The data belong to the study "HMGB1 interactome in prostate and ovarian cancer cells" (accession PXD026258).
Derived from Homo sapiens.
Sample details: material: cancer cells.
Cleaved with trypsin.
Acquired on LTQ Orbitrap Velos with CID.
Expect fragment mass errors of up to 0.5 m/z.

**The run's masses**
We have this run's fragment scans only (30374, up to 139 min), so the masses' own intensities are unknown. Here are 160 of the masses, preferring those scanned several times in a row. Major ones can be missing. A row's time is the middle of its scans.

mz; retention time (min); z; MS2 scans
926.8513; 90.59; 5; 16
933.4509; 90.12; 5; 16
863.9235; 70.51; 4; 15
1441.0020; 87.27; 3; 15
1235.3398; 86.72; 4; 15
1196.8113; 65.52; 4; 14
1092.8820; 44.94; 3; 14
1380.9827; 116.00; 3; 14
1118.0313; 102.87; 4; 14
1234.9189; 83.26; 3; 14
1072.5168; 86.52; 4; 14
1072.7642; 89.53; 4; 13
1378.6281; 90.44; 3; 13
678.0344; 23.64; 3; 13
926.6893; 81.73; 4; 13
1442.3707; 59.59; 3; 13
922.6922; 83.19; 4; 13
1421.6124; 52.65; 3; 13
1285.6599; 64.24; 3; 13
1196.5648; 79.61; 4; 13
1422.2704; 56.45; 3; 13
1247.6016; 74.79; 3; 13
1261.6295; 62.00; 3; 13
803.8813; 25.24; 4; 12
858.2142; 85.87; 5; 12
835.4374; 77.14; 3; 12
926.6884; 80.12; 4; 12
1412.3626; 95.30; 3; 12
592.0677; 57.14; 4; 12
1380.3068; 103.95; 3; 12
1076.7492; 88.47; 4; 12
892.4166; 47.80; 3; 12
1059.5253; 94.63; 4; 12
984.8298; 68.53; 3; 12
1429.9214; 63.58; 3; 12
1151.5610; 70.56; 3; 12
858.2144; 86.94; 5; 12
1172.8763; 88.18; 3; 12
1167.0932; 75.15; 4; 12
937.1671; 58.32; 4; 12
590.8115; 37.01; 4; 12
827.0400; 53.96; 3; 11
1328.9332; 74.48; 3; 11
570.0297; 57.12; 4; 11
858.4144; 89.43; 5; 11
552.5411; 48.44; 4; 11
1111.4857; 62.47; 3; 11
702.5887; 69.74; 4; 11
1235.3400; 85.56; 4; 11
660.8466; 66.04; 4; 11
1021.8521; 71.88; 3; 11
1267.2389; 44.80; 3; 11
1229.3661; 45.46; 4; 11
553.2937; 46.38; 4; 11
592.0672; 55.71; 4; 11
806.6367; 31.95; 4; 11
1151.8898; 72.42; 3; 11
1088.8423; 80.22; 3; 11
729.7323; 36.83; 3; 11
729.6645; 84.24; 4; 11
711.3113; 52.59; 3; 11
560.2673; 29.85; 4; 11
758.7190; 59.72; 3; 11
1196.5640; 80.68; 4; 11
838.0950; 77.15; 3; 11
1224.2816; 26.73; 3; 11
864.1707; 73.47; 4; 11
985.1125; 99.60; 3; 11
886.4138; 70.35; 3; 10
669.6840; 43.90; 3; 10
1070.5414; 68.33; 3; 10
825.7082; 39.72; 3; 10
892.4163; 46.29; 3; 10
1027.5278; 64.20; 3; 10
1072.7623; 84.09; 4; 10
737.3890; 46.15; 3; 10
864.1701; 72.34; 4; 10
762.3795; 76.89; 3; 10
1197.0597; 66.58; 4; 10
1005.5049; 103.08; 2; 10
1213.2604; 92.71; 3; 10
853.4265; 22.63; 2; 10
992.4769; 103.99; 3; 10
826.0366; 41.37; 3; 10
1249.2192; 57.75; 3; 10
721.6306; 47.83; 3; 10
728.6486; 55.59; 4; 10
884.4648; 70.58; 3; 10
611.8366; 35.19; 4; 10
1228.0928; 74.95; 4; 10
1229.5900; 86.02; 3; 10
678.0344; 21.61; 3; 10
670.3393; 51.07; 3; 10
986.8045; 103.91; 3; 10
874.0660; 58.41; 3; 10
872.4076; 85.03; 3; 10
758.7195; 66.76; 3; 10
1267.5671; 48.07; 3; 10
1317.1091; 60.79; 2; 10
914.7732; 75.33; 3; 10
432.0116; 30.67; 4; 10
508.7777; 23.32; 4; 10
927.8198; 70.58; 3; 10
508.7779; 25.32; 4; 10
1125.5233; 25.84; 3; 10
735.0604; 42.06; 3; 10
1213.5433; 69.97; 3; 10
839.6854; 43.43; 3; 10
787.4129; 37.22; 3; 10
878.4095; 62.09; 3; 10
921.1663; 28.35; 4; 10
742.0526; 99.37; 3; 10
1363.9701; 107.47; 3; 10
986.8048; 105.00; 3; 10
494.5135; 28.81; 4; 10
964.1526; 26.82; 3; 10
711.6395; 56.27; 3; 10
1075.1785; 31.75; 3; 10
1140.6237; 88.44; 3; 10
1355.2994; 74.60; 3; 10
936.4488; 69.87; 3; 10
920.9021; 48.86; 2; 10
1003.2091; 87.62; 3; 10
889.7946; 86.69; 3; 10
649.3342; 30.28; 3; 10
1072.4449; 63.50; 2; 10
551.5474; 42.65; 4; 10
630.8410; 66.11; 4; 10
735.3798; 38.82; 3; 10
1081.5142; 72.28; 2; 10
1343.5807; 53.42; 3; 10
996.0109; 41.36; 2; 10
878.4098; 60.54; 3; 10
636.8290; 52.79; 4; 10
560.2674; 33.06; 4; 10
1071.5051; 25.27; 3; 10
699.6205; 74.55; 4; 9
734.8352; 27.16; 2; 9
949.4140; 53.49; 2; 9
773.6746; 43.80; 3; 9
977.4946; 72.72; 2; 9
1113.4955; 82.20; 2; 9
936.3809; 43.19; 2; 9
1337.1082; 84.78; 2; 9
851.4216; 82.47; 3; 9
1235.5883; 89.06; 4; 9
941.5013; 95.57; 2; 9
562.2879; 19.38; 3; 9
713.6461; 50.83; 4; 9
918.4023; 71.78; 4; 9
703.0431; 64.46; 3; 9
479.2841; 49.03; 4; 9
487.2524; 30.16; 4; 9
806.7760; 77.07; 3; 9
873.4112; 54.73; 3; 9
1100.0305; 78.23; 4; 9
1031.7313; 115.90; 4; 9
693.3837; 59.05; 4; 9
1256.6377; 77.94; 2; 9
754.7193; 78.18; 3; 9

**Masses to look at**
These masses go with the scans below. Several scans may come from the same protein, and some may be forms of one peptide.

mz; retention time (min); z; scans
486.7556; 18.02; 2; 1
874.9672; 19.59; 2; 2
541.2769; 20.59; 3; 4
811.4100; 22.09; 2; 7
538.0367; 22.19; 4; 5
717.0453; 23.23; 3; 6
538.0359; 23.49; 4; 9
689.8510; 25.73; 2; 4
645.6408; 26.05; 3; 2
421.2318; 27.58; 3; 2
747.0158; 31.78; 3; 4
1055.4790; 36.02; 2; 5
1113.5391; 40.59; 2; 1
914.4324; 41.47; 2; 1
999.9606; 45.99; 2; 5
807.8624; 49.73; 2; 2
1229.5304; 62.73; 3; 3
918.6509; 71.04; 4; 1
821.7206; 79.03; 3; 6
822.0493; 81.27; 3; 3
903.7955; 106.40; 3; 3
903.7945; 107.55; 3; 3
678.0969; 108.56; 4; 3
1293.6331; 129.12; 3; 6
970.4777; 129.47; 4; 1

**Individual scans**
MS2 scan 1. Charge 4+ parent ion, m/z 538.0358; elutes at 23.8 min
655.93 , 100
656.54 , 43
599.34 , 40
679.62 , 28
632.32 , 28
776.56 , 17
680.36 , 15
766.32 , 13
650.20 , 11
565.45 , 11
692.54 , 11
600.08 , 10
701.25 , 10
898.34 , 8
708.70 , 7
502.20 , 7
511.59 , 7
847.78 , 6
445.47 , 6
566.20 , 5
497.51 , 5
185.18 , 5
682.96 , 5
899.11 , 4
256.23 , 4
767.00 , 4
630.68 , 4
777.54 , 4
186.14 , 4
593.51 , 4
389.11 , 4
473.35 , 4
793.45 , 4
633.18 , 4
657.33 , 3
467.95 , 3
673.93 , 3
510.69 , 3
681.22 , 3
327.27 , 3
Peptide call: LAAVTYNGVDN(+0.98)NKNKGQLTK
Conf.: 0.25
Alternative assignments: LAAVTYNGVDNN(+0.98)KNKGQLTK (confidence 0.25); LAAVTYN(+0.98)GVDNNKNKGQLTK (confidence 0.20); LAAVTYNGVDNNKN(+0.98)KGQLTK (confidence 0.15)
Ions assigned (top candidate):
185.18  b(2)
256.23  b(3)
565.45  y(15)³⁺
599.34  y(16)³⁺
632.32  y(17)³⁺
655.93  y(18)³⁺
656.54  y(6)-H2O
679.62  y(19)³⁺
680.36  y(12)²⁺
766.32  y(14)²⁺

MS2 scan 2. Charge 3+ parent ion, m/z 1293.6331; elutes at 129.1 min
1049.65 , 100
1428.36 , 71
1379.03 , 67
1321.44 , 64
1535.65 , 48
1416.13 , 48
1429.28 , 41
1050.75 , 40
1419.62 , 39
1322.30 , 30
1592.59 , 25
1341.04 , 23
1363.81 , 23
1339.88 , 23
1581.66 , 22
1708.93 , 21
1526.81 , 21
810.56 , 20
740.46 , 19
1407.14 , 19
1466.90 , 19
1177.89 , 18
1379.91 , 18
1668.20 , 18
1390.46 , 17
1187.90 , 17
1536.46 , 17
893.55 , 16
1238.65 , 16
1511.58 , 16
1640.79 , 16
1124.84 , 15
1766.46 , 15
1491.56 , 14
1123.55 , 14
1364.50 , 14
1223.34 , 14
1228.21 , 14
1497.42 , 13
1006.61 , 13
Peptide call: EGGVQLLLTIVDTPGFGDAVDNSNCWQPVIDYIDSK
Conf.: 0.90
Ions assigned:
740.46  y(6)
810.56  b(8)
893.55  b(9)-H2O
1006.61  b(10)-H2O
1049.65  y(9)
1050.75  y(9) M+1
1321.44  y(24)²⁺
1339.88  b(13)
1341.04  b(13) M+1
1363.81  y(11)
1379.03  y(25)²⁺
1416.13  b(27)²⁺
1428.36  y(26)²⁺
1466.90  y(12)
1535.65  y(28)²⁺

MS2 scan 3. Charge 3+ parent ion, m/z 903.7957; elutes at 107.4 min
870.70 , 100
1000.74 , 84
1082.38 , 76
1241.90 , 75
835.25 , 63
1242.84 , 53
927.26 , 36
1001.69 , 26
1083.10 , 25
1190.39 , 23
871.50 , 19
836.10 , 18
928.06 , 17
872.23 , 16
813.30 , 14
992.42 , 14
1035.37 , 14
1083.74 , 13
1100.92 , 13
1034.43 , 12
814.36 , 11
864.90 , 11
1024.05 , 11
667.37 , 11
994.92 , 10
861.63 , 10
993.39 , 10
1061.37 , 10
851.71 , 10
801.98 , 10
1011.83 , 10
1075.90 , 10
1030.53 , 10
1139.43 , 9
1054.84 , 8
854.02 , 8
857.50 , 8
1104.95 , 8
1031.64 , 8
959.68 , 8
Peptide call: VQCCLYFIAPSGHGLKPLDIEFMK
Conf.: 0.90
Ions assigned:
667.37  y(5)
835.25  y(15)²⁺
857.50  b(7)
870.70  y(16)²⁺
927.26  y(17)²⁺
992.42  y(8)
993.39  y(8) M+1
1000.74  y(18)²⁺
1082.38  y(19)²⁺
1190.39  y(21)²⁺
1241.90  y(22)²⁺

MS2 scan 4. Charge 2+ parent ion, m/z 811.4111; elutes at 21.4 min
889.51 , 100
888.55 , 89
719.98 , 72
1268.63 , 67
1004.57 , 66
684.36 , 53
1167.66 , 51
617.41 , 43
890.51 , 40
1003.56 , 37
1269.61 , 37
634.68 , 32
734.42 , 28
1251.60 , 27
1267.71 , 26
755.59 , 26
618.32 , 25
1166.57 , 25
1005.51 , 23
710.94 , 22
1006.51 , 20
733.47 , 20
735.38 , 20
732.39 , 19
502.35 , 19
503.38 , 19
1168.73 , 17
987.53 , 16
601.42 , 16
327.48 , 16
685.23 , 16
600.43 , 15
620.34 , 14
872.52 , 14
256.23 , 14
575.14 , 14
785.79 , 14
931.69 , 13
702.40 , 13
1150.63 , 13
Peptide call: LAAVTYN(+0.98)GVDNNKNK
Conf.: 0.98
Ions assigned:
256.23  b(3)
502.35  y(9)²⁺
503.38  y(4)
600.43  y(5)-NH3
601.42  b(6)-H2O
617.41  y(5)
634.68  y(11)²⁺
732.39  y(6)
734.42  b(7)
872.52  b(9)-H2O
888.55  y(8)
987.53  b(10)-H2O
1003.56  y(9)
1166.57  y(10)
1267.71  y(11)

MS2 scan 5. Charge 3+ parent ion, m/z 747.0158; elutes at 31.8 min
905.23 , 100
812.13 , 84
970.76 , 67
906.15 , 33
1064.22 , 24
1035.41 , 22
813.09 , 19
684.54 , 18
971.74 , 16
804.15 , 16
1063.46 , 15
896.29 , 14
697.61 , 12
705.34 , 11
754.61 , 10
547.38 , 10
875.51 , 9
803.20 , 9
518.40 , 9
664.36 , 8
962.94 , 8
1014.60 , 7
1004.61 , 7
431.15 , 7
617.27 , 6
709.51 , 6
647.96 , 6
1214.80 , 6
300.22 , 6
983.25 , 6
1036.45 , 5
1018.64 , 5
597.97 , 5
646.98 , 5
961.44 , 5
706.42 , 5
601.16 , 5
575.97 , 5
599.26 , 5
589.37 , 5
Peptide call: LGEMWNN(+0.98)TAADDKQPYEKK
Conf.: 0.50
Alternative assignments: LGEMWN(+0.98)NTAADDKQPYEKK (confidence 0.35); LGEMWNNTAADDKQ(+0.98)PYEKK (confidence 0.10)
Ions assigned (top candidate):
300.22  b(3)
431.15  b(4)
518.40  y(8)²⁺
575.97  y(9)²⁺
599.26  b(5)-H2O
617.27  b(5)
646.98  y(11)²⁺
664.36  y(5)
684.54  y(17)-H2O³⁺
697.61  y(12)²⁺
709.51  y(18)³⁺
754.61  y(13)²⁺
803.20  y(14)-H2O²⁺ or y(14)-NH3²⁺
812.13  y(14)²⁺
896.29  y(15)-H2O²⁺ or y(15)-NH3²⁺
905.23  y(15)²⁺
961.44  y(16)-H2O²⁺
970.76  y(16)²⁺
983.25  b(17)²⁺
1035.41  y(8) or y(17)²⁺
1063.46  y(18)²⁺

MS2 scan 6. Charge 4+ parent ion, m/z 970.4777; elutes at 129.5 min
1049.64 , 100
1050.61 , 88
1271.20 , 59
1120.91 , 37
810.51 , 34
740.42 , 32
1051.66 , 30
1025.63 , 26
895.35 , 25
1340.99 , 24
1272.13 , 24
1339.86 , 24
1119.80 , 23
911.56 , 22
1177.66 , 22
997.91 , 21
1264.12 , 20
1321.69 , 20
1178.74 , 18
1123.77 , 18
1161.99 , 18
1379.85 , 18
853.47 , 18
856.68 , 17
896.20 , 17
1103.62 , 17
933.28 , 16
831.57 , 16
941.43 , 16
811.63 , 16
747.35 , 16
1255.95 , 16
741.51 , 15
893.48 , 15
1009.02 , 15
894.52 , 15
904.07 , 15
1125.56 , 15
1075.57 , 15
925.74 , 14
Same neutral mass as scan 2, in a different charge state and at about the same time. Shared peaks include scan 2's b(8), b(13), y(6) and y(9).
Peptide call: EGGVQLLLTIVDTPGFGDAVDNSNCWQPVIDYIDSK
Conf.: 0.90
Ions assigned:
740.42  y(6)
741.51  y(6) M+1
810.51  b(8)
811.63  b(8) M+1
853.47  y(7)
911.56  b(9)
1049.64  y(9)
1123.77  b(11)
1177.66  y(10)
1178.74  y(10) M+1
1339.86  b(13)
1340.99  b(13) M+1

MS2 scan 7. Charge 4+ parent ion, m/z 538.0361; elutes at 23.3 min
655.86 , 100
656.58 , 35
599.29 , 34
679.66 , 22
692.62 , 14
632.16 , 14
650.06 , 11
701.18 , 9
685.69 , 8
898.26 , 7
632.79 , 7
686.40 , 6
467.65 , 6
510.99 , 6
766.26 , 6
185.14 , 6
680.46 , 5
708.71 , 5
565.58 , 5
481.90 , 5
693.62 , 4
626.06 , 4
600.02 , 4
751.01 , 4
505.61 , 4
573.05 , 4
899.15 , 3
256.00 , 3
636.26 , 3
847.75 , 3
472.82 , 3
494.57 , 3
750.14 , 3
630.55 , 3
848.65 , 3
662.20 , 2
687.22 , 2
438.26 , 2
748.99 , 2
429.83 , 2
Peptide call: LAAVTYN(+0.98)GVDNNKNKGQLTK
Conf.: 0.35
Alternative assignments: LAAVTYNGVDNN(+0.98)KNKGQLTK (confidence 0.15); LAAVTYNGVDN(+0.98)NKNKGQLTK (confidence 0.15); LAAVTYNGVDNNKN(+0.98)KGQLTK (confidence 0.15)
Ions assigned (top candidate):
185.14  b(2)
438.26  b(5)-H2O
573.05  y(10)²⁺
599.29  y(16)³⁺
630.55  y(11)²⁺
632.16  y(17)³⁺
650.06  y(18)-H2O³⁺ or y(18)-NH3³⁺
655.86  y(18)³⁺
679.66  y(19)³⁺ or y(12)²⁺

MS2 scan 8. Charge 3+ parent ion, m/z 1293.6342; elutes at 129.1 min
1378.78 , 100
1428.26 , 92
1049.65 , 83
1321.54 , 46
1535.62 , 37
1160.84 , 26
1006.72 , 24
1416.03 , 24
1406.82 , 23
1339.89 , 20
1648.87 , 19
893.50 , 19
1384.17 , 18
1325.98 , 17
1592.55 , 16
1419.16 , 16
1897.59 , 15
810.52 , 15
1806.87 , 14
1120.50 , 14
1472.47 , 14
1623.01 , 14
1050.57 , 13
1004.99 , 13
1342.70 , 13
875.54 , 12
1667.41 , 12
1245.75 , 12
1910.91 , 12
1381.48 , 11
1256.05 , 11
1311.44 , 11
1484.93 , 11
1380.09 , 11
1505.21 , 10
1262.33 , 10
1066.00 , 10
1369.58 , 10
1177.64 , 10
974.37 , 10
The same neutral mass as scan 6, in a different charge state and at about the same time. The peaks in common include that scan's b(8), b(13), y(9) and y(10).
Peptide call: EGGVQLLLTIVDTPGFGDAVDNSNCWQPVIDYIDSK
Conf.: 0.90
Ions assigned:
810.52  b(8)
893.50  b(9)-H2O
1006.72  b(10)-H2O
1049.65  y(9)
1050.57  y(9) M+1
1177.64  y(10)
1321.54  y(24)²⁺
1339.89  b(13)
1342.70  b(26)-H2O²⁺
1378.78  y(25)²⁺
1406.82  b(27)-H2O²⁺
1416.03  b(27)²⁺
1428.26  y(26)²⁺
1484.93  y(27)²⁺
1535.62  y(28)²⁺
1623.01  b(16)-H2O

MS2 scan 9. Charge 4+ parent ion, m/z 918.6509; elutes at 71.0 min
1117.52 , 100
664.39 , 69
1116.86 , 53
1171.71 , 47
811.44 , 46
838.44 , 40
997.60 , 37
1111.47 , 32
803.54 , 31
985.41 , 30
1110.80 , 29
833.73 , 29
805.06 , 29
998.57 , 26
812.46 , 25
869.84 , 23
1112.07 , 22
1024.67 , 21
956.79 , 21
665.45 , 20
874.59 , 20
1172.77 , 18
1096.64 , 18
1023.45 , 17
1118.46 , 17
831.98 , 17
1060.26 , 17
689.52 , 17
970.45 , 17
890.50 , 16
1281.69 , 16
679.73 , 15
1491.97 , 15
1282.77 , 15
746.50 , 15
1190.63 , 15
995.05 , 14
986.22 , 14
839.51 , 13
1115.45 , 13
Peptide call: SAYPGQITSNMFCAGYLEGGKDSCQ[+0.9840]GDSGGPVVCSGK
Conf.: 0.25
Alternative assignments: SAYPGQITSNMFCAGYLEGGKDSCQGDSGGPVVCSGK as its M+1 isotope (confidence 0.25); SAYPGQITSN[+0.9840]MFCAGYLEGGKDSCQGDSGGPVVCSGK (confidence 0.15); SAYPGQ[+0.9840]ITSNMFCAGYLEGGKDSCQGDSGGPVVCSGK (confidence 0.10)
Ions assigned (top candidate):
689.52  y(7)
746.50  y(8)
803.54  y(9)
869.84  y(19)²⁺
890.50  y(10)
1024.67  b(20)²⁺
1117.52  y(34)³⁺
1491.97  b(30)²⁺

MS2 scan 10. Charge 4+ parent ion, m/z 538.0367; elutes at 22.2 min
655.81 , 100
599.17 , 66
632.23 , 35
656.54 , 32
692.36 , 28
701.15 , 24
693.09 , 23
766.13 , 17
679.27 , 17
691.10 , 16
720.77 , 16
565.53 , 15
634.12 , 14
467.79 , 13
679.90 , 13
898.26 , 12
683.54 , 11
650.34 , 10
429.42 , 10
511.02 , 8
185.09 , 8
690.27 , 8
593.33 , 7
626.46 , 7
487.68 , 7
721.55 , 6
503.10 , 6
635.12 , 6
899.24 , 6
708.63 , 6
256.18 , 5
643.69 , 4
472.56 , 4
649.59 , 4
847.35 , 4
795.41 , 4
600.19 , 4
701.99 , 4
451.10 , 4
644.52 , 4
Relative to scan 4, this peptide measures about 527.31 Da heavier. Recurring here: scan 4's b(3). Shifted by that mass, divided by the ion's charge: scan 4's y(9)²⁺ to 766.13 (y(14)²⁺ here), y(11)²⁺ to 898.26 (y(16)²⁺ here).
Peptide call: LAAVTYN(+0.98)GVDNNKNKGQLTK
Conf.: 0.75
Ions assigned:
185.09  b(2)
256.18  b(3)
511.02  y(14)³⁺
565.53  y(15)³⁺
599.17  y(16)³⁺
632.23  y(17)³⁺
655.81  y(18)³⁺
679.90  y(12)²⁺
708.63  y(13)²⁺
766.13  y(14)²⁺
847.35  y(15)²⁺
898.26  y(16)²⁺

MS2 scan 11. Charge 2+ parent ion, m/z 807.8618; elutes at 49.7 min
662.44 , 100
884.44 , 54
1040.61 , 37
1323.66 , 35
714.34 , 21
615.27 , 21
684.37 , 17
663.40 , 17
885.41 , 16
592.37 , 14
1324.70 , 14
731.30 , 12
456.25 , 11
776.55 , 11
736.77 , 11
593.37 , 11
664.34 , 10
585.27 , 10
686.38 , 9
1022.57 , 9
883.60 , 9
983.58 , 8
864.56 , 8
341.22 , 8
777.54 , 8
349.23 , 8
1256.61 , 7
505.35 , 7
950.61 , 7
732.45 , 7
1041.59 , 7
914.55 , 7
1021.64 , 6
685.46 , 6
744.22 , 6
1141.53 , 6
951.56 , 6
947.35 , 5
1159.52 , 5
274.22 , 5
Peptide call: QYPWGVAEVENGEH
Conf.: 0.99
Ions assigned:
274.22  b(2)-H2O
456.25  y(4)
585.27  y(5)
615.27  b(5)-NH3
662.44  y(12)²⁺
684.37  y(6)
685.46  y(6) M+1
714.34  b(6)-NH3
731.30  b(6)
732.45  b(6) M+1
884.44  y(8)
885.41  y(8) M+1
914.55  b(8)-NH3
983.58  y(9)
1022.57  y(10)-H2O
1040.61  y(10)
1041.59  y(10) M+1
1141.53  b(10)-H2O
1159.52  b(10)
1256.61  b(11)-NH3
1323.66  y(12)
1324.70  y(12) M+1

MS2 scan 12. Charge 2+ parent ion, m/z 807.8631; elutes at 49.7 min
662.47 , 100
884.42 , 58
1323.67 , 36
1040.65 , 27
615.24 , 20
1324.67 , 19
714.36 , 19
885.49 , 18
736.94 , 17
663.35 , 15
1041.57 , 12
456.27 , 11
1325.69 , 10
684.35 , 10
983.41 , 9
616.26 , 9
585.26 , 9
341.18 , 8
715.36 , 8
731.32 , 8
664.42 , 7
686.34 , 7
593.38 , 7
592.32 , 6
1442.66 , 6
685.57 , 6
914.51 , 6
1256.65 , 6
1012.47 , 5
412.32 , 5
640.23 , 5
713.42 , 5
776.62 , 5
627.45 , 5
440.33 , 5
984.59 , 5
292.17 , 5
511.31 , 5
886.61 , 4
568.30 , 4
Same precursor as scan 11 and at about the same time. Recurring here: scan 11's y(4), y(5), y(6), y(8), y(9), y(10), y(12) and y(12)²⁺.
Peptide call: QYPWGVAEVENGEH
Conf.: 0.99
Ions assigned:
292.17  b(2)
456.27  y(4)
568.30  y(5)-NH3
585.26  y(5)
615.24  b(5)-NH3
616.26  b(5)-NH3 M+1
662.47  y(12)²⁺
684.35  y(6)
713.42  b(6)-H2O
714.36  b(6)-NH3
715.36  b(6)-NH3 M+1
731.32  b(6)
884.42  y(8)
885.49  y(8) M+1
914.51  b(8)-NH3
983.41  y(9)
984.59  y(9) M+1
1012.47  b(9)-H2O
1040.65  y(10)
1041.57  y(10) M+1
1256.65  b(11)-NH3
1323.67  y(12)
1324.67  y(12) M+1
1442.66  b(13)-NH3

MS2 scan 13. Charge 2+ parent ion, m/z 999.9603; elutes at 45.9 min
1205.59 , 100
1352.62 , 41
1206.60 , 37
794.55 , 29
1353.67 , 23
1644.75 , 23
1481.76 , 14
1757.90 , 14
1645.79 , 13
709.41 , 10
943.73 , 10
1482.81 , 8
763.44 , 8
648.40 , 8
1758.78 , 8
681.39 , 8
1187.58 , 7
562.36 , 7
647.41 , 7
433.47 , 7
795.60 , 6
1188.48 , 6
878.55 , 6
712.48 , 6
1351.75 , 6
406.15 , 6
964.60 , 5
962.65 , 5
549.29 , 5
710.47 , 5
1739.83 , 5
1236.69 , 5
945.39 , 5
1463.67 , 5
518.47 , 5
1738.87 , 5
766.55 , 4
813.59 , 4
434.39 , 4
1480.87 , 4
Peptide call: IKIYEFPETDDEEENK
Conf.: 0.99
Ions assigned:
518.47  b(4)
647.41  b(5)
648.40  y(5)
763.44  y(6)
766.55  a(6)
794.55  b(6)
795.60  b(6) M+1
878.55  y(7)
943.73  y(15)²⁺
1187.58  y(10)-H2O
1205.59  y(10)
1206.60  y(10) M+1
1236.69  b(10)
1351.75  b(11)
1352.62  y(11)
1353.67  y(11) M+1
1480.87  b(12)
1481.76  y(12)
1482.81  y(12) M+1
1644.75  y(13)
1645.79  y(13) M+1
1738.87  b(14)
1757.90  y(14)
1758.78  y(14) M+1

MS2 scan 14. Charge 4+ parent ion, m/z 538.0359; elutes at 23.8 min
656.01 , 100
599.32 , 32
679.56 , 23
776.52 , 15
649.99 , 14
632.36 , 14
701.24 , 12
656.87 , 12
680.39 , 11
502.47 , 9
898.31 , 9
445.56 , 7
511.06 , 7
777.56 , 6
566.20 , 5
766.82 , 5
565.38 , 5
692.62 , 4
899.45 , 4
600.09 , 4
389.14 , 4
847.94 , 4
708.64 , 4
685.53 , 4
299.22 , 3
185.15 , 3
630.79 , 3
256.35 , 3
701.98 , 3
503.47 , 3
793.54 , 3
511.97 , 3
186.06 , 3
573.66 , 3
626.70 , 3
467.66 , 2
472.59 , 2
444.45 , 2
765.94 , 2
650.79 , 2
Peptide call: LAAVTYNGVDNN(+0.98)KNKGQLTK
Conf.: 0.25
Alternative assignments: LAAVTYNGVDN(+0.98)NKNKGQLTK (confidence 0.25); LAAVTYNGVDNNKN(+0.98)KGQLTK (confidence 0.20); LAAVTYNGVDNNKNKGQ(+0.98)LTK (confidence 0.15)
Ions assigned (top candidate):
185.15  b(2)
256.35  b(3)
502.47  b(10)²⁺
599.32  y(16)³⁺
630.79  y(11)²⁺
632.36  y(17)³⁺
656.01  y(18)³⁺
679.56  y(19)³⁺
765.94  y(14)²⁺
898.31  y(16)²⁺

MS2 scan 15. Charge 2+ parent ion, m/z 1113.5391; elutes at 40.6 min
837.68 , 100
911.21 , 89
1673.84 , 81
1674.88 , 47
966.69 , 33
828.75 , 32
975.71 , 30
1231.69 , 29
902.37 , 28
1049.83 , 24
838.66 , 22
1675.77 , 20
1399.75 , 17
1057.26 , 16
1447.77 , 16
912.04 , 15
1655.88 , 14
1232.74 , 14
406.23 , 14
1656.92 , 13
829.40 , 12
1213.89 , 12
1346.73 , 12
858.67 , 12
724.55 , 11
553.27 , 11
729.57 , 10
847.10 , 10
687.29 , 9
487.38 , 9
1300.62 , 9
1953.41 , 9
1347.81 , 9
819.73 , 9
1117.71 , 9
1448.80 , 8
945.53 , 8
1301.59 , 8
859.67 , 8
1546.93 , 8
Peptide call: IYEFPETDDEEENKLVKK
Conf.: 0.99
Ions assigned:
406.23  b(3)
487.38  y(4)
553.27  b(4)
724.55  y(12)²⁺
729.57  y(6)
837.68  y(14)²⁺
858.67  y(7)
859.67  y(7) M+1
911.21  y(15)²⁺
966.69  y(16)-H2O²⁺
975.71  y(16)²⁺
1057.26  y(17)²⁺
1231.69  y(10)
1232.74  y(10) M+1
1346.73  y(11)
1347.81  y(11) M+1
1447.77  y(12)
1448.80  y(12) M+1
1655.88  y(14)-H2O
1656.92  y(14)-H2O M+1
1673.84  y(14)
1674.88  y(14) M+1

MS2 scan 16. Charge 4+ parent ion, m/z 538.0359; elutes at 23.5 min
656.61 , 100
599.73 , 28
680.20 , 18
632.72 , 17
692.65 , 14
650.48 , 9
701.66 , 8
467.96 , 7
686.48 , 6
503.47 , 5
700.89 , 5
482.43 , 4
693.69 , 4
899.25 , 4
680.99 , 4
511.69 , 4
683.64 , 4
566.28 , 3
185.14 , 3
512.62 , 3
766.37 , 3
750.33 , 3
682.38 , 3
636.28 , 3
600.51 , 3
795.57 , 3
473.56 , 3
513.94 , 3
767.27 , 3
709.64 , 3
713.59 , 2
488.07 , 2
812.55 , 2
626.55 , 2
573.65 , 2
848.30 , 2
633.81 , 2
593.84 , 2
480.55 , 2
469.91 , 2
Peptide call: no confident match

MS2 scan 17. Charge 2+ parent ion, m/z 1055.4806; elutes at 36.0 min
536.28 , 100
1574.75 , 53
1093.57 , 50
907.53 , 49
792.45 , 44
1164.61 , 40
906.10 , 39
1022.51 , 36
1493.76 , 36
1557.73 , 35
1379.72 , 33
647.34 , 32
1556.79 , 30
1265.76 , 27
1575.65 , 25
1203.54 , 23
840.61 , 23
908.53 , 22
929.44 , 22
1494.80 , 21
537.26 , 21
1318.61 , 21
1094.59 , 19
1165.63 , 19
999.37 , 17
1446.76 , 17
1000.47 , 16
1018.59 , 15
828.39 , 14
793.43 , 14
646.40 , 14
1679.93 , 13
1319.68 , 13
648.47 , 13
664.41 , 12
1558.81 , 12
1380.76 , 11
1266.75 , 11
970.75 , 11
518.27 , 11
Peptide call: LGEMWNNTAADDKQPYEK
Conf.: 0.99
Ions assigned:
518.27  y(4)-H2O
536.28  y(4)
537.26  y(4) M+1
646.40  y(5)-H2O
647.34  y(5)-NH3
648.47  y(5)-NH3 M+1
664.41  y(5)
792.45  y(6)
793.43  y(6) M+1
828.39  b(7)-NH3
840.61  y(14)²⁺
906.10  y(15)²⁺
907.53  y(7)
908.53  y(7) M+1
929.44  b(8)-NH3
970.75  y(16)²⁺
999.37  y(17)²⁺ or b(9)-H2O
1022.51  y(8)
1093.57  y(9)
1094.59  y(9) M+1
1164.61  y(10)
1165.63  y(10) M+1
1203.54  b(11)
1265.76  y(11)
1266.75  y(11) M+1
1318.61  b(12)
1319.68  b(12) M+1
1379.72  y(12)
1380.76  y(12) M+1
1446.76  b(13)
1493.76  y(13)
1494.80  y(13) M+1
1556.79  b(14)-H2O
1557.73  b(14)-NH3
1558.81  b(14)-NH3 M+1
1574.75  b(14)
1575.65  b(14) M+1
1679.93  y(14)

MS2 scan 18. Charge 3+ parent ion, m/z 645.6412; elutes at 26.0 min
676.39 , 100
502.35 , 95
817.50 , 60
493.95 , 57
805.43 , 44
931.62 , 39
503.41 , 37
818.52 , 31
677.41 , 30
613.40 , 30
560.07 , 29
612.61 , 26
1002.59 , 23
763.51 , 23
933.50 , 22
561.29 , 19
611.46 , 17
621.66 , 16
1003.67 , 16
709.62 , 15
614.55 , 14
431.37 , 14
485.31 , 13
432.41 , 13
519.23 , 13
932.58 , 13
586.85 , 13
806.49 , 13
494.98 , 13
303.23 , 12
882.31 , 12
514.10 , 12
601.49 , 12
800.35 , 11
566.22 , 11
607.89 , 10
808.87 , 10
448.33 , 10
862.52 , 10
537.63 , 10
Peptide call: RQFEDEKANWEAQQR
Conf.: 0.99
Ions assigned:
303.23  y(2)
431.37  y(3)
485.31  y(4)-NH3
493.95  b(8)-H2O²⁺
502.35  y(4)
503.41  y(4) M+1
560.07  b(9)²⁺
566.22  y(9)²⁺
613.40  y(5)-H2O
614.55  y(5)-H2O M+1
676.39  b(5)
677.41  b(5) M+1
805.43  b(6)
806.49  b(6) M+1
817.50  y(6)
818.52  y(6) M+1
931.62  y(7)
932.58  y(7) M+1
933.50  b(7)
1002.59  y(8)
1003.67  y(8) M+1

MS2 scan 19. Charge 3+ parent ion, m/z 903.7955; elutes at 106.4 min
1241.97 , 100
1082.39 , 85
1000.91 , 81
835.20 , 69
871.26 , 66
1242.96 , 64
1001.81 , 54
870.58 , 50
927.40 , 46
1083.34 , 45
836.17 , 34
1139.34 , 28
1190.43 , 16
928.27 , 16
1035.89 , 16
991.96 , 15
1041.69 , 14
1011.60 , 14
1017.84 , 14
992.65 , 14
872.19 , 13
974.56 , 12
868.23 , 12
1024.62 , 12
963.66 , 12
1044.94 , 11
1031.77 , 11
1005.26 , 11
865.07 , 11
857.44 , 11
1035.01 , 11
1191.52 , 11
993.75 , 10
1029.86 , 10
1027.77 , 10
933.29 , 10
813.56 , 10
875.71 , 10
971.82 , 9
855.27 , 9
Same precursor as scan 3. Recurring here: scan 3's y(8), y(15)²⁺, y(16)²⁺, y(17)²⁺, y(18)²⁺, y(19)²⁺, y(21)²⁺ and y(22)²⁺.
Peptide call: VQCCLYFIAPSGHGLKPLDIEFMK
Conf.: 0.90
Ions assigned:
835.20  y(15)²⁺
857.44  b(7)
870.58  y(16)²⁺
927.40  y(17)²⁺
992.65  y(8)
993.75  y(8) M+1
1000.91  y(18)²⁺
1082.39  y(19)²⁺
1190.43  y(21)²⁺
1241.97  y(22)²⁺

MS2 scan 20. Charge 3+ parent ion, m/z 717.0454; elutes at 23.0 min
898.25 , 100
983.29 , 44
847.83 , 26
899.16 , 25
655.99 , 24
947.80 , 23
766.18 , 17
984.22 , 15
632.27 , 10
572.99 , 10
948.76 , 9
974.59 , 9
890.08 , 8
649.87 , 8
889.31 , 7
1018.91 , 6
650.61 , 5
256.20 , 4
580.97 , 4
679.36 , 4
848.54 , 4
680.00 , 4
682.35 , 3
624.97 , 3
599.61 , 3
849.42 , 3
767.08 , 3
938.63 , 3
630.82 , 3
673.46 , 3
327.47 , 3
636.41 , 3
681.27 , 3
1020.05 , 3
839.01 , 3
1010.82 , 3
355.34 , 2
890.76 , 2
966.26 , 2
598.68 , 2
Peptide call: LAAVTYN(+0.98)GVDNNKNKGQLTK
Conf.: 0.45
Alternative assignments: LAAVTYNGVDN(+0.98)NKNKGQLTK (confidence 0.20); LAAVTYNGVDNN(+0.98)KNKGQLTK (confidence 0.15); LAAVTYNGVDNNKN(+0.98)KGQLTK (confidence 0.10)
Ions assigned (top candidate):
256.20  b(3)
355.34  b(4)
572.99  y(10)²⁺
632.27  y(17)³⁺
655.99  y(18)³⁺
680.00  y(12)²⁺
681.27  b(13)²⁺
766.18  y(14)²⁺
847.83  y(15)²⁺
898.25  y(16)²⁺
947.80  y(17)²⁺
983.29  y(18)²⁺

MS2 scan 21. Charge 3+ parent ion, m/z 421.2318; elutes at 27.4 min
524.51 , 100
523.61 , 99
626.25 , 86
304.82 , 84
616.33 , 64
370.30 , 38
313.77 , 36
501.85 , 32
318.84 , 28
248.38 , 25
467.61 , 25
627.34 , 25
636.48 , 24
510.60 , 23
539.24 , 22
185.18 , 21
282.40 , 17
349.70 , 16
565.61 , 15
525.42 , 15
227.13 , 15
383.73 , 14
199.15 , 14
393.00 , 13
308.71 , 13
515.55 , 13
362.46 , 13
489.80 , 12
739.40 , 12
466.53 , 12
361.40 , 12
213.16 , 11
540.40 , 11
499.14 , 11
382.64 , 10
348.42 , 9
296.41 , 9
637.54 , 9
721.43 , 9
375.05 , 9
Peptide call: LKAPILSDSSCK
Conf.: 0.70
Ions assigned:
313.77  y(6)²⁺
318.84  b(6)²⁺
362.46  b(7)²⁺
370.30  y(7)²⁺
383.73  y(11)³⁺
523.61  b(5)
539.24  y(5)
626.25  y(6)
627.34  y(6) M+1
636.48  b(6)
637.54  b(6) M+1
739.40  y(7)

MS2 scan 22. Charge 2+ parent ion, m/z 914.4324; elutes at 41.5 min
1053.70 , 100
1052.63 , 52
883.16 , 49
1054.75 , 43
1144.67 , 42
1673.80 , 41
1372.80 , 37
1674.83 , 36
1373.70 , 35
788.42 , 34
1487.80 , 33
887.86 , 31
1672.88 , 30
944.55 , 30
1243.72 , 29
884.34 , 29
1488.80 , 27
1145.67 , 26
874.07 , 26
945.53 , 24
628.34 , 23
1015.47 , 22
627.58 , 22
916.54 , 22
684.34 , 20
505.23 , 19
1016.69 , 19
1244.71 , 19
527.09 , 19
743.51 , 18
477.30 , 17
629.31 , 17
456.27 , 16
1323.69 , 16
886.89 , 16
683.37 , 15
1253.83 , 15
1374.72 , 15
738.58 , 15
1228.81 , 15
Relative to scan 12, this peptide measures about 213.14 Da heavier. Recurring here: scan 12's y(4), y(6) and y(12). Moved by the same mass: that scan's b(2) to 505.23 (b(4) here), b(6) to 944.55 (b(8) here).
Peptide call: GRQYPWGVAEVENGEH
Conf.: 0.90
Ions assigned:
456.27  y(4)
477.30  a(4)
505.23  b(4)
684.34  y(6)
788.42  b(6)
916.54  a(8)
944.55  b(8)
1015.47  b(9)
1144.67  b(10)
1145.67  b(10) M+1
1243.72  b(11)
1244.71  b(11) M+1
1323.69  y(12)
1372.80  b(12)
1373.70  b(12) M+1
1672.88  b(15)

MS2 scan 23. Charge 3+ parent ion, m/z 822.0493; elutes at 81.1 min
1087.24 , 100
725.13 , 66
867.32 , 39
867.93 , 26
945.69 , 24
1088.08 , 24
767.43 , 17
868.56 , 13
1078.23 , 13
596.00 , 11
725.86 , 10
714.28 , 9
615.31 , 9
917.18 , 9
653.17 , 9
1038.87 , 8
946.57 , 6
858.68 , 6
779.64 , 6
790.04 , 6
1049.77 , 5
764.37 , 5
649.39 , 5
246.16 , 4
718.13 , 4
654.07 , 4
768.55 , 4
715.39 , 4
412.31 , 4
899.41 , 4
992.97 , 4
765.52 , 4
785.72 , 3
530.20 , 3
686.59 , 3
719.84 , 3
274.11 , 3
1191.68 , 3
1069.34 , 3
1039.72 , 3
Peptide call: unknown

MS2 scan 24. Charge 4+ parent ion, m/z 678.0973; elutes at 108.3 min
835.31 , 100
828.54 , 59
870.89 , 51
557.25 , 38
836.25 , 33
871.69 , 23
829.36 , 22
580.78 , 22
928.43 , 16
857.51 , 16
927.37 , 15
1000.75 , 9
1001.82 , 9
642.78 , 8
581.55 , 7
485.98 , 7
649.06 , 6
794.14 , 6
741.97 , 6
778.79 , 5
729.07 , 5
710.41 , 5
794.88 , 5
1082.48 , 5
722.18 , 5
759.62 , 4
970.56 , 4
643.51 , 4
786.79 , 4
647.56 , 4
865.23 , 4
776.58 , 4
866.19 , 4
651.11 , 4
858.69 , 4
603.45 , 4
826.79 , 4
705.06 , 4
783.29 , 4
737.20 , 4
The same neutral mass as scan 19, in a different charge state, but 2 min later. The peaks in common include that scan's b(7), y(15)²⁺, y(17)²⁺ and y(18)²⁺.
Peptide call: VQCCLYFIAPSGHGLKPLDIEFMK
Conf.: 0.90
Ions assigned:
557.25  y(15)³⁺
580.78  y(16)³⁺
828.54  y(22)³⁺
835.31  y(15)²⁺
857.51  b(7)
858.69  b(7) M+1
870.89  y(16)²⁺ or y(23)³⁺
927.37  y(17)²⁺
970.56  b(8)
1000.75  y(18)²⁺

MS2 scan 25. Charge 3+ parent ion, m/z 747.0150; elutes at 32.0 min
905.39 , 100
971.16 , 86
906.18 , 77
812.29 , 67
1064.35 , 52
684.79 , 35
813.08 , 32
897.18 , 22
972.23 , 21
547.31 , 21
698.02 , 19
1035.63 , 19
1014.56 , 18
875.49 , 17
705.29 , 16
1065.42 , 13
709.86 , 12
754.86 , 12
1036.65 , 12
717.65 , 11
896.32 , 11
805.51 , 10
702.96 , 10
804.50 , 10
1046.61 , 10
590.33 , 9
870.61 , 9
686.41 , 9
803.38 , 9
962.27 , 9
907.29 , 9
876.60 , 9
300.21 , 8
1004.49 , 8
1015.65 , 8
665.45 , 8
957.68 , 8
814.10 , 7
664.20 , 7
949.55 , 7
Peptide call: LGEMWNN(+0.98)TAADDKQPYEKK
Conf.: 0.35
Alternative assignments: LGEMWNNTAADDKQ(+0.98)PYEKK (confidence 0.30); LGEMWN(+0.98)NTAADDKQPYEKK (confidence 0.10)
Ions assigned (top candidate):
300.21  b(3)
664.20  y(5)
754.86  y(13)²⁺
812.29  y(14)²⁺
905.39  y(15)²⁺
1035.63  y(8)
1036.65  y(8) M+1

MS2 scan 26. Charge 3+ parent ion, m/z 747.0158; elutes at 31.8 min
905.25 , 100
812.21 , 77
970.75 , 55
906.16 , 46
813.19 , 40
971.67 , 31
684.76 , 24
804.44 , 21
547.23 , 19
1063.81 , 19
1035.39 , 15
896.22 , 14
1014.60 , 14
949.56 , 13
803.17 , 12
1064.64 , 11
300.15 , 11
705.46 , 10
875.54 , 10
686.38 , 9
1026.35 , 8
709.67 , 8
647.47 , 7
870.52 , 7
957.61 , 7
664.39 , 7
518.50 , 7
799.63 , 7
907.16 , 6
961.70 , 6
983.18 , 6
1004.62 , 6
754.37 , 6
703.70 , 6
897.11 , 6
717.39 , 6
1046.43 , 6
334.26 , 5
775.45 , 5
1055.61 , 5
Peptide call: LGEMWN(+0.98)NTAADDKQPYEKK
Conf.: 0.65
Alternative assignments: LGEMWNN(+0.98)TAADDKQPYEKK (confidence 0.15); LGEMWNNTAADDKQ(+0.98)PYEKK (confidence 0.05)
Ions assigned (top candidate):
300.15  b(3)
518.50  y(8)²⁺
664.39  y(5)
754.37  y(13)²⁺
775.45  y(6)-NH3
803.17  y(14)-H2O²⁺
812.21  y(14)²⁺
905.25  y(15)²⁺
970.75  y(16)²⁺
983.18  b(17)²⁺
1035.39  y(8) or y(17)²⁺
1063.81  y(18)²⁺

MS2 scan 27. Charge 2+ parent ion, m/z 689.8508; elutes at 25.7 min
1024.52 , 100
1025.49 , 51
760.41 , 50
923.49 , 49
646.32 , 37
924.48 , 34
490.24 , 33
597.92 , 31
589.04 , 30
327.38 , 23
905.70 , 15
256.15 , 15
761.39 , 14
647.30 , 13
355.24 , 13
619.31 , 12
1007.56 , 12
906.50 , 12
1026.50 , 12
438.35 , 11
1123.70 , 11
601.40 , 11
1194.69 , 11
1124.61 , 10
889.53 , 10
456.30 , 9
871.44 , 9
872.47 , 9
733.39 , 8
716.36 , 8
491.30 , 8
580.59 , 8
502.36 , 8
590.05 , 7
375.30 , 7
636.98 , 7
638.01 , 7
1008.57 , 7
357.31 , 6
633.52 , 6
Relative to scan 4, this peptide measures about 243.12 Da lighter. The peaks in common include scan 4's b(3). Moved by the same mass: that scan's y(9) to 760.41 (y(7) here), y(10) to 923.49 (y(8) here), y(11) to 1024.52 (y(9) here).
Peptide call: LAAVTYNGVDNNK
Conf.: 0.99
Ions assigned:
256.15  b(3)
327.38  a(4)
355.24  b(4)
357.31  y(3)-H2O
375.30  y(3)
438.35  b(5)-H2O
456.30  b(5)
490.24  y(4)
491.30  y(4) M+1
589.04  y(11)-H2O²⁺
597.92  y(11)²⁺
601.40  b(6)-H2O
619.31  b(6)
633.52  y(12)²⁺
646.32  y(6)
647.30  y(6) M+1
716.36  b(7)-NH3
733.39  b(7)
760.41  y(7)
761.39  y(7) M+1
871.44  b(9)-H2O
872.47  b(9)-NH3
889.53  b(9)
923.49  y(8)
924.48  y(8) M+1
1007.56  y(9)-NH3
1008.57  y(9)-NH3 M+1
1024.52  y(9)
1025.49  y(9) M+1
1123.70  y(10)
1194.69  y(11)

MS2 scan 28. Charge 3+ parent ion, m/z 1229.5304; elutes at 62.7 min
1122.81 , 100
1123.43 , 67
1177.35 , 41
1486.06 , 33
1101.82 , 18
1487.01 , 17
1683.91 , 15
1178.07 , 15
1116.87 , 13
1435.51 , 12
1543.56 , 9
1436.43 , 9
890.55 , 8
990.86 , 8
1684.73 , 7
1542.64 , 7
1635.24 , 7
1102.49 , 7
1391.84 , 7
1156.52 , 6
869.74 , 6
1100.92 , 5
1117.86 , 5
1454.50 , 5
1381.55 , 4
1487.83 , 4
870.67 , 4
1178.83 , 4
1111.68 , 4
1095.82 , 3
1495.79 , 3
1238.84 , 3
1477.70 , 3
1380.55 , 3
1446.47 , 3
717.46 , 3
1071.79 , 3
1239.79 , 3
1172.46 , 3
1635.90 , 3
Peptide call: SAYPGQITSNM[+15.9949]FCAGYLEGGKDSCQGDSGGPVVCSGK
Conf.: 0.90
Ions assigned:
717.46  b(7)
890.55  y(10)
1116.87  y(34)-H2O³⁺ or y(34)-NH3³⁺
1122.81  y(34)³⁺
1172.46  y(13)-H2O
1380.55  y(15)
1391.84  y(28)²⁺
1435.51  y(29)²⁺
1477.70  y(16)-H2O
1486.06  y(30)²⁺
1495.79  y(16)

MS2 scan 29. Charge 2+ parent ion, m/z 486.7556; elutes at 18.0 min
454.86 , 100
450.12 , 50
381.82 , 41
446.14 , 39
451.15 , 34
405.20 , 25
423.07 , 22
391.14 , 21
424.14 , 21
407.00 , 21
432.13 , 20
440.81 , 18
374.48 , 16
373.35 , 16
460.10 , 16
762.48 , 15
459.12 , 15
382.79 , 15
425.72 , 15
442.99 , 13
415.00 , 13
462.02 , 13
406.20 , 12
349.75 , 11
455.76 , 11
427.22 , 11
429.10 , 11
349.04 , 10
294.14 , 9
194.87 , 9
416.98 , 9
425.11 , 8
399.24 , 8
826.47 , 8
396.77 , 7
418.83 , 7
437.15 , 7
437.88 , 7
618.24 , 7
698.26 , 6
Peptide call: RHEQM(+15.99)KK
Conf.: 0.90
Ions assigned:
294.14  b(2)
405.20  b(3)-H2O or y(3)-NH3
423.07  b(3)
698.26  b(5)
826.47  b(6)

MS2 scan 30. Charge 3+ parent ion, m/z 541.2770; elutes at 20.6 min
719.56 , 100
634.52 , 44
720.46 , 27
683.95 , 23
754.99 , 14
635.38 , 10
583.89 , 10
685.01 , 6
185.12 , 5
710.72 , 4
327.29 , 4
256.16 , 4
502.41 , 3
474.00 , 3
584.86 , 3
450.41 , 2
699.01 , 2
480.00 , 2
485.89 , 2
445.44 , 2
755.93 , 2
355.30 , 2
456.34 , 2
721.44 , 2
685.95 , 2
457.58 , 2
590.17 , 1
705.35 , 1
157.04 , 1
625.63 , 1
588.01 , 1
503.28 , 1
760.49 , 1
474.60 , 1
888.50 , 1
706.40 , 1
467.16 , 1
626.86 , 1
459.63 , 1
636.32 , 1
Same neutral mass as scan 4, in a different charge state. Shared peaks include scan 4's b(3), y(9)²⁺ and y(11)²⁺.
Peptide call: LAAVTYN(+0.98)GVDNNKNK
Conf.: 0.85
Alternative assignments: LAAVTYNGVDN(+0.98)NKNK (confidence 0.10)
Ions assigned (top candidate):
185.12  b(2)
256.16  b(3)
327.29  a(4)
480.00  y(13)³⁺
502.41  y(9)²⁺
583.89  y(10)²⁺
634.52  y(11)²⁺
683.95  y(12)²⁺
719.56  y(13)²⁺
754.99  y(14)²⁺

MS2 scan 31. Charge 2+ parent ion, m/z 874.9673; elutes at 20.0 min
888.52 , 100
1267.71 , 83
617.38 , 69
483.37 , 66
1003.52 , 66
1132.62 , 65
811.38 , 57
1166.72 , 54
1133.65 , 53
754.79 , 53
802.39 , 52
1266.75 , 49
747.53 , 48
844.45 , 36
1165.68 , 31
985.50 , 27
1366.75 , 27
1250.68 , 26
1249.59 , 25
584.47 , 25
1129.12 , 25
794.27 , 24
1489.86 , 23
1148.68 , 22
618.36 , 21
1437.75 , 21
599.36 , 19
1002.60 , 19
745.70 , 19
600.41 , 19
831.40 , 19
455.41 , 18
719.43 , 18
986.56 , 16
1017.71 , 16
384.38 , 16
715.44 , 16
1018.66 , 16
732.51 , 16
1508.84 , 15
Compared with scan 4, this peptide measures about 127.11 Da heavier. Recurring here: that scan's y(5), y(6) and y(8).
Peptide call: KLAAVTYNGVDNNKNK
Conf.: 0.99
Ions assigned:
384.38  b(4)
455.41  a(5)
483.37  b(5)
584.47  b(6)
599.36  y(5)-H2O
617.38  y(5)
618.36  y(5) M+1
715.44  y(6)-NH3
732.51  y(6)
747.53  b(7)
754.79  y(14)²⁺
811.38  y(15)²⁺
831.40  y(7)
888.52  y(8)
985.50  y(9)-NH3
986.56  y(9)-NH3 M+1
1002.60  y(9)
1017.71  b(10)
1132.62  b(11)
1133.65  b(11) M+1
1148.68  y(10)-NH3
1165.68  y(10)
1249.59  y(11)-NH3
1266.75  y(11)
1489.86  y(14)-H2O

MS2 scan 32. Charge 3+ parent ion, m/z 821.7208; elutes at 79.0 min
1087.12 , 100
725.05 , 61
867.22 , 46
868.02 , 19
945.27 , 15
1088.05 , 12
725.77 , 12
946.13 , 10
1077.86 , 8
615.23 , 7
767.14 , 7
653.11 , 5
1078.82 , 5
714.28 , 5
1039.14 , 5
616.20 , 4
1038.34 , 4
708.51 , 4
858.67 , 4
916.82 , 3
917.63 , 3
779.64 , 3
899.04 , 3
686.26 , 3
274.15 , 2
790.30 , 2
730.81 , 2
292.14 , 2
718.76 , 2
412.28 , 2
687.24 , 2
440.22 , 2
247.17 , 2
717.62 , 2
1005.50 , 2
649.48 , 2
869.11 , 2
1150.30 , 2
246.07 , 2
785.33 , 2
Peptide call: QYPWGVAEVENGEHCDFTILR
Conf.: 0.90
Ions assigned:
274.15  b(2)-H2O
292.14  b(2)
615.23  b(5)-NH3
649.48  y(5)
653.11  y(11)²⁺
708.51  y(12)-H2O²⁺
714.28  b(6)-NH3
725.05  y(19)³⁺
767.14  y(13)²⁺
867.22  y(15)²⁺ or y(7)
899.04  b(16)-H2O²⁺
945.27  y(17)²⁺

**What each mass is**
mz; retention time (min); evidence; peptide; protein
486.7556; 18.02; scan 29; RHEQM(+15.99)KK; SEPTIN7
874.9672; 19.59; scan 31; KLAAVTYNGVDNNKNK; SEPTIN7
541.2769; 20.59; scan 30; LAAVTYN(+0.98)GVDNNKNK (site uncertain); SEPTIN7
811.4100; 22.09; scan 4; LAAVTYN(+0.98)GVDNNKNK; SEPTIN7
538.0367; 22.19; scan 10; LAAVTYN(+0.98)GVDNNKNKGQLTK (uncertain); SEPTIN7, if the peptide is right
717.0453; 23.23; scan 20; LAAVTYN(+0.98)GVDNNKNKGQLTK (site uncertain); SEPTIN7
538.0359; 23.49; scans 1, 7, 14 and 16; LAAVTYN(+0.98)GVDNNKNKGQLTK (only a guess); SEPTIN7, if the peptide is right
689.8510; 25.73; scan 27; LAAVTYNGVDNNK; SEPTIN7
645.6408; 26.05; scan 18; RQFEDEKANWEAQQR; SEPTIN7
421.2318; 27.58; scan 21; LKAPILSDSSCK (uncertain); PRSS1 of Bos taurus, a contaminant, if the peptide is right
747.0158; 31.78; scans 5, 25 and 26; LGEMWN(+0.98)NTAADDKQPYEKK (site uncertain); HMGB1
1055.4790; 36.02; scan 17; LGEMWNNTAADDKQPYEK; HMGB1
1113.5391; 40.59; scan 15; IYEFPETDDEEENKLVKK; SEPTIN7
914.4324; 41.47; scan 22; GRQYPWGVAEVENGEH; SEPTIN7
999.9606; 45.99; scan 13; IKIYEFPETDDEEENK; SEPTIN7
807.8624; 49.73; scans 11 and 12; QYPWGVAEVENGEH; SEPTIN7
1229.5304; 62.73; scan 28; SAYPGQITSNM[+15.9949]FCAGYLEGGKDSCQGDSGGPVVCSGK; PRSS1 of Bos taurus, a contaminant
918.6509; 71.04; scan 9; SAYPGQITSNMFCAGYLEGGKDSCQ[+0.9840]GDSGGPVVCSGK (only a guess); PRSS1 of Bos taurus, a contaminant, if the peptide is right
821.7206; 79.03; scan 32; QYPWGVAEVENGEHCDFTILR; SEPTIN7
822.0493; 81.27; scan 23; unlabelled; -
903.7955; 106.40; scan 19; VQCCLYFIAPSGHGLKPLDIEFMK; SEPTIN7
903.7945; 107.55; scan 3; VQCCLYFIAPSGHGLKPLDIEFMK; SEPTIN7
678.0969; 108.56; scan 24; VQCCLYFIAPSGHGLKPLDIEFMK; SEPTIN7
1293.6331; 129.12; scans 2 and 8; EGGVQLLLTIVDTPGFGDAVDNSNCWQPVIDYIDSK; SEPTIN7
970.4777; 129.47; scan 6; EGGVQLLLTIVDTPGFGDAVDNSNCWQPVIDYIDSK; SEPTIN7

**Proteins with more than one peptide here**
- Scans 1, 2, 3, 4, 6, 8, 11, 12, 13, 14, 15, 18, 19, 20, 22, 24, 27, 29, 30, 31 and 32: 13 peptides of Septin-7 (SEPTIN7, Q16181). These scans cover residues 102-137, 158-181, 220-239, 264-286, 313-333, 382-388 and 402-416 of its 437 residues. Scans 7 and 10 may belong here too.
- Scans 5, 17 and 26: 2 peptides of High mobility group protein B1 (HMGB1, P09429). These scans cover residues 129-147 of its 215 residues. Scan 25 may belong here too.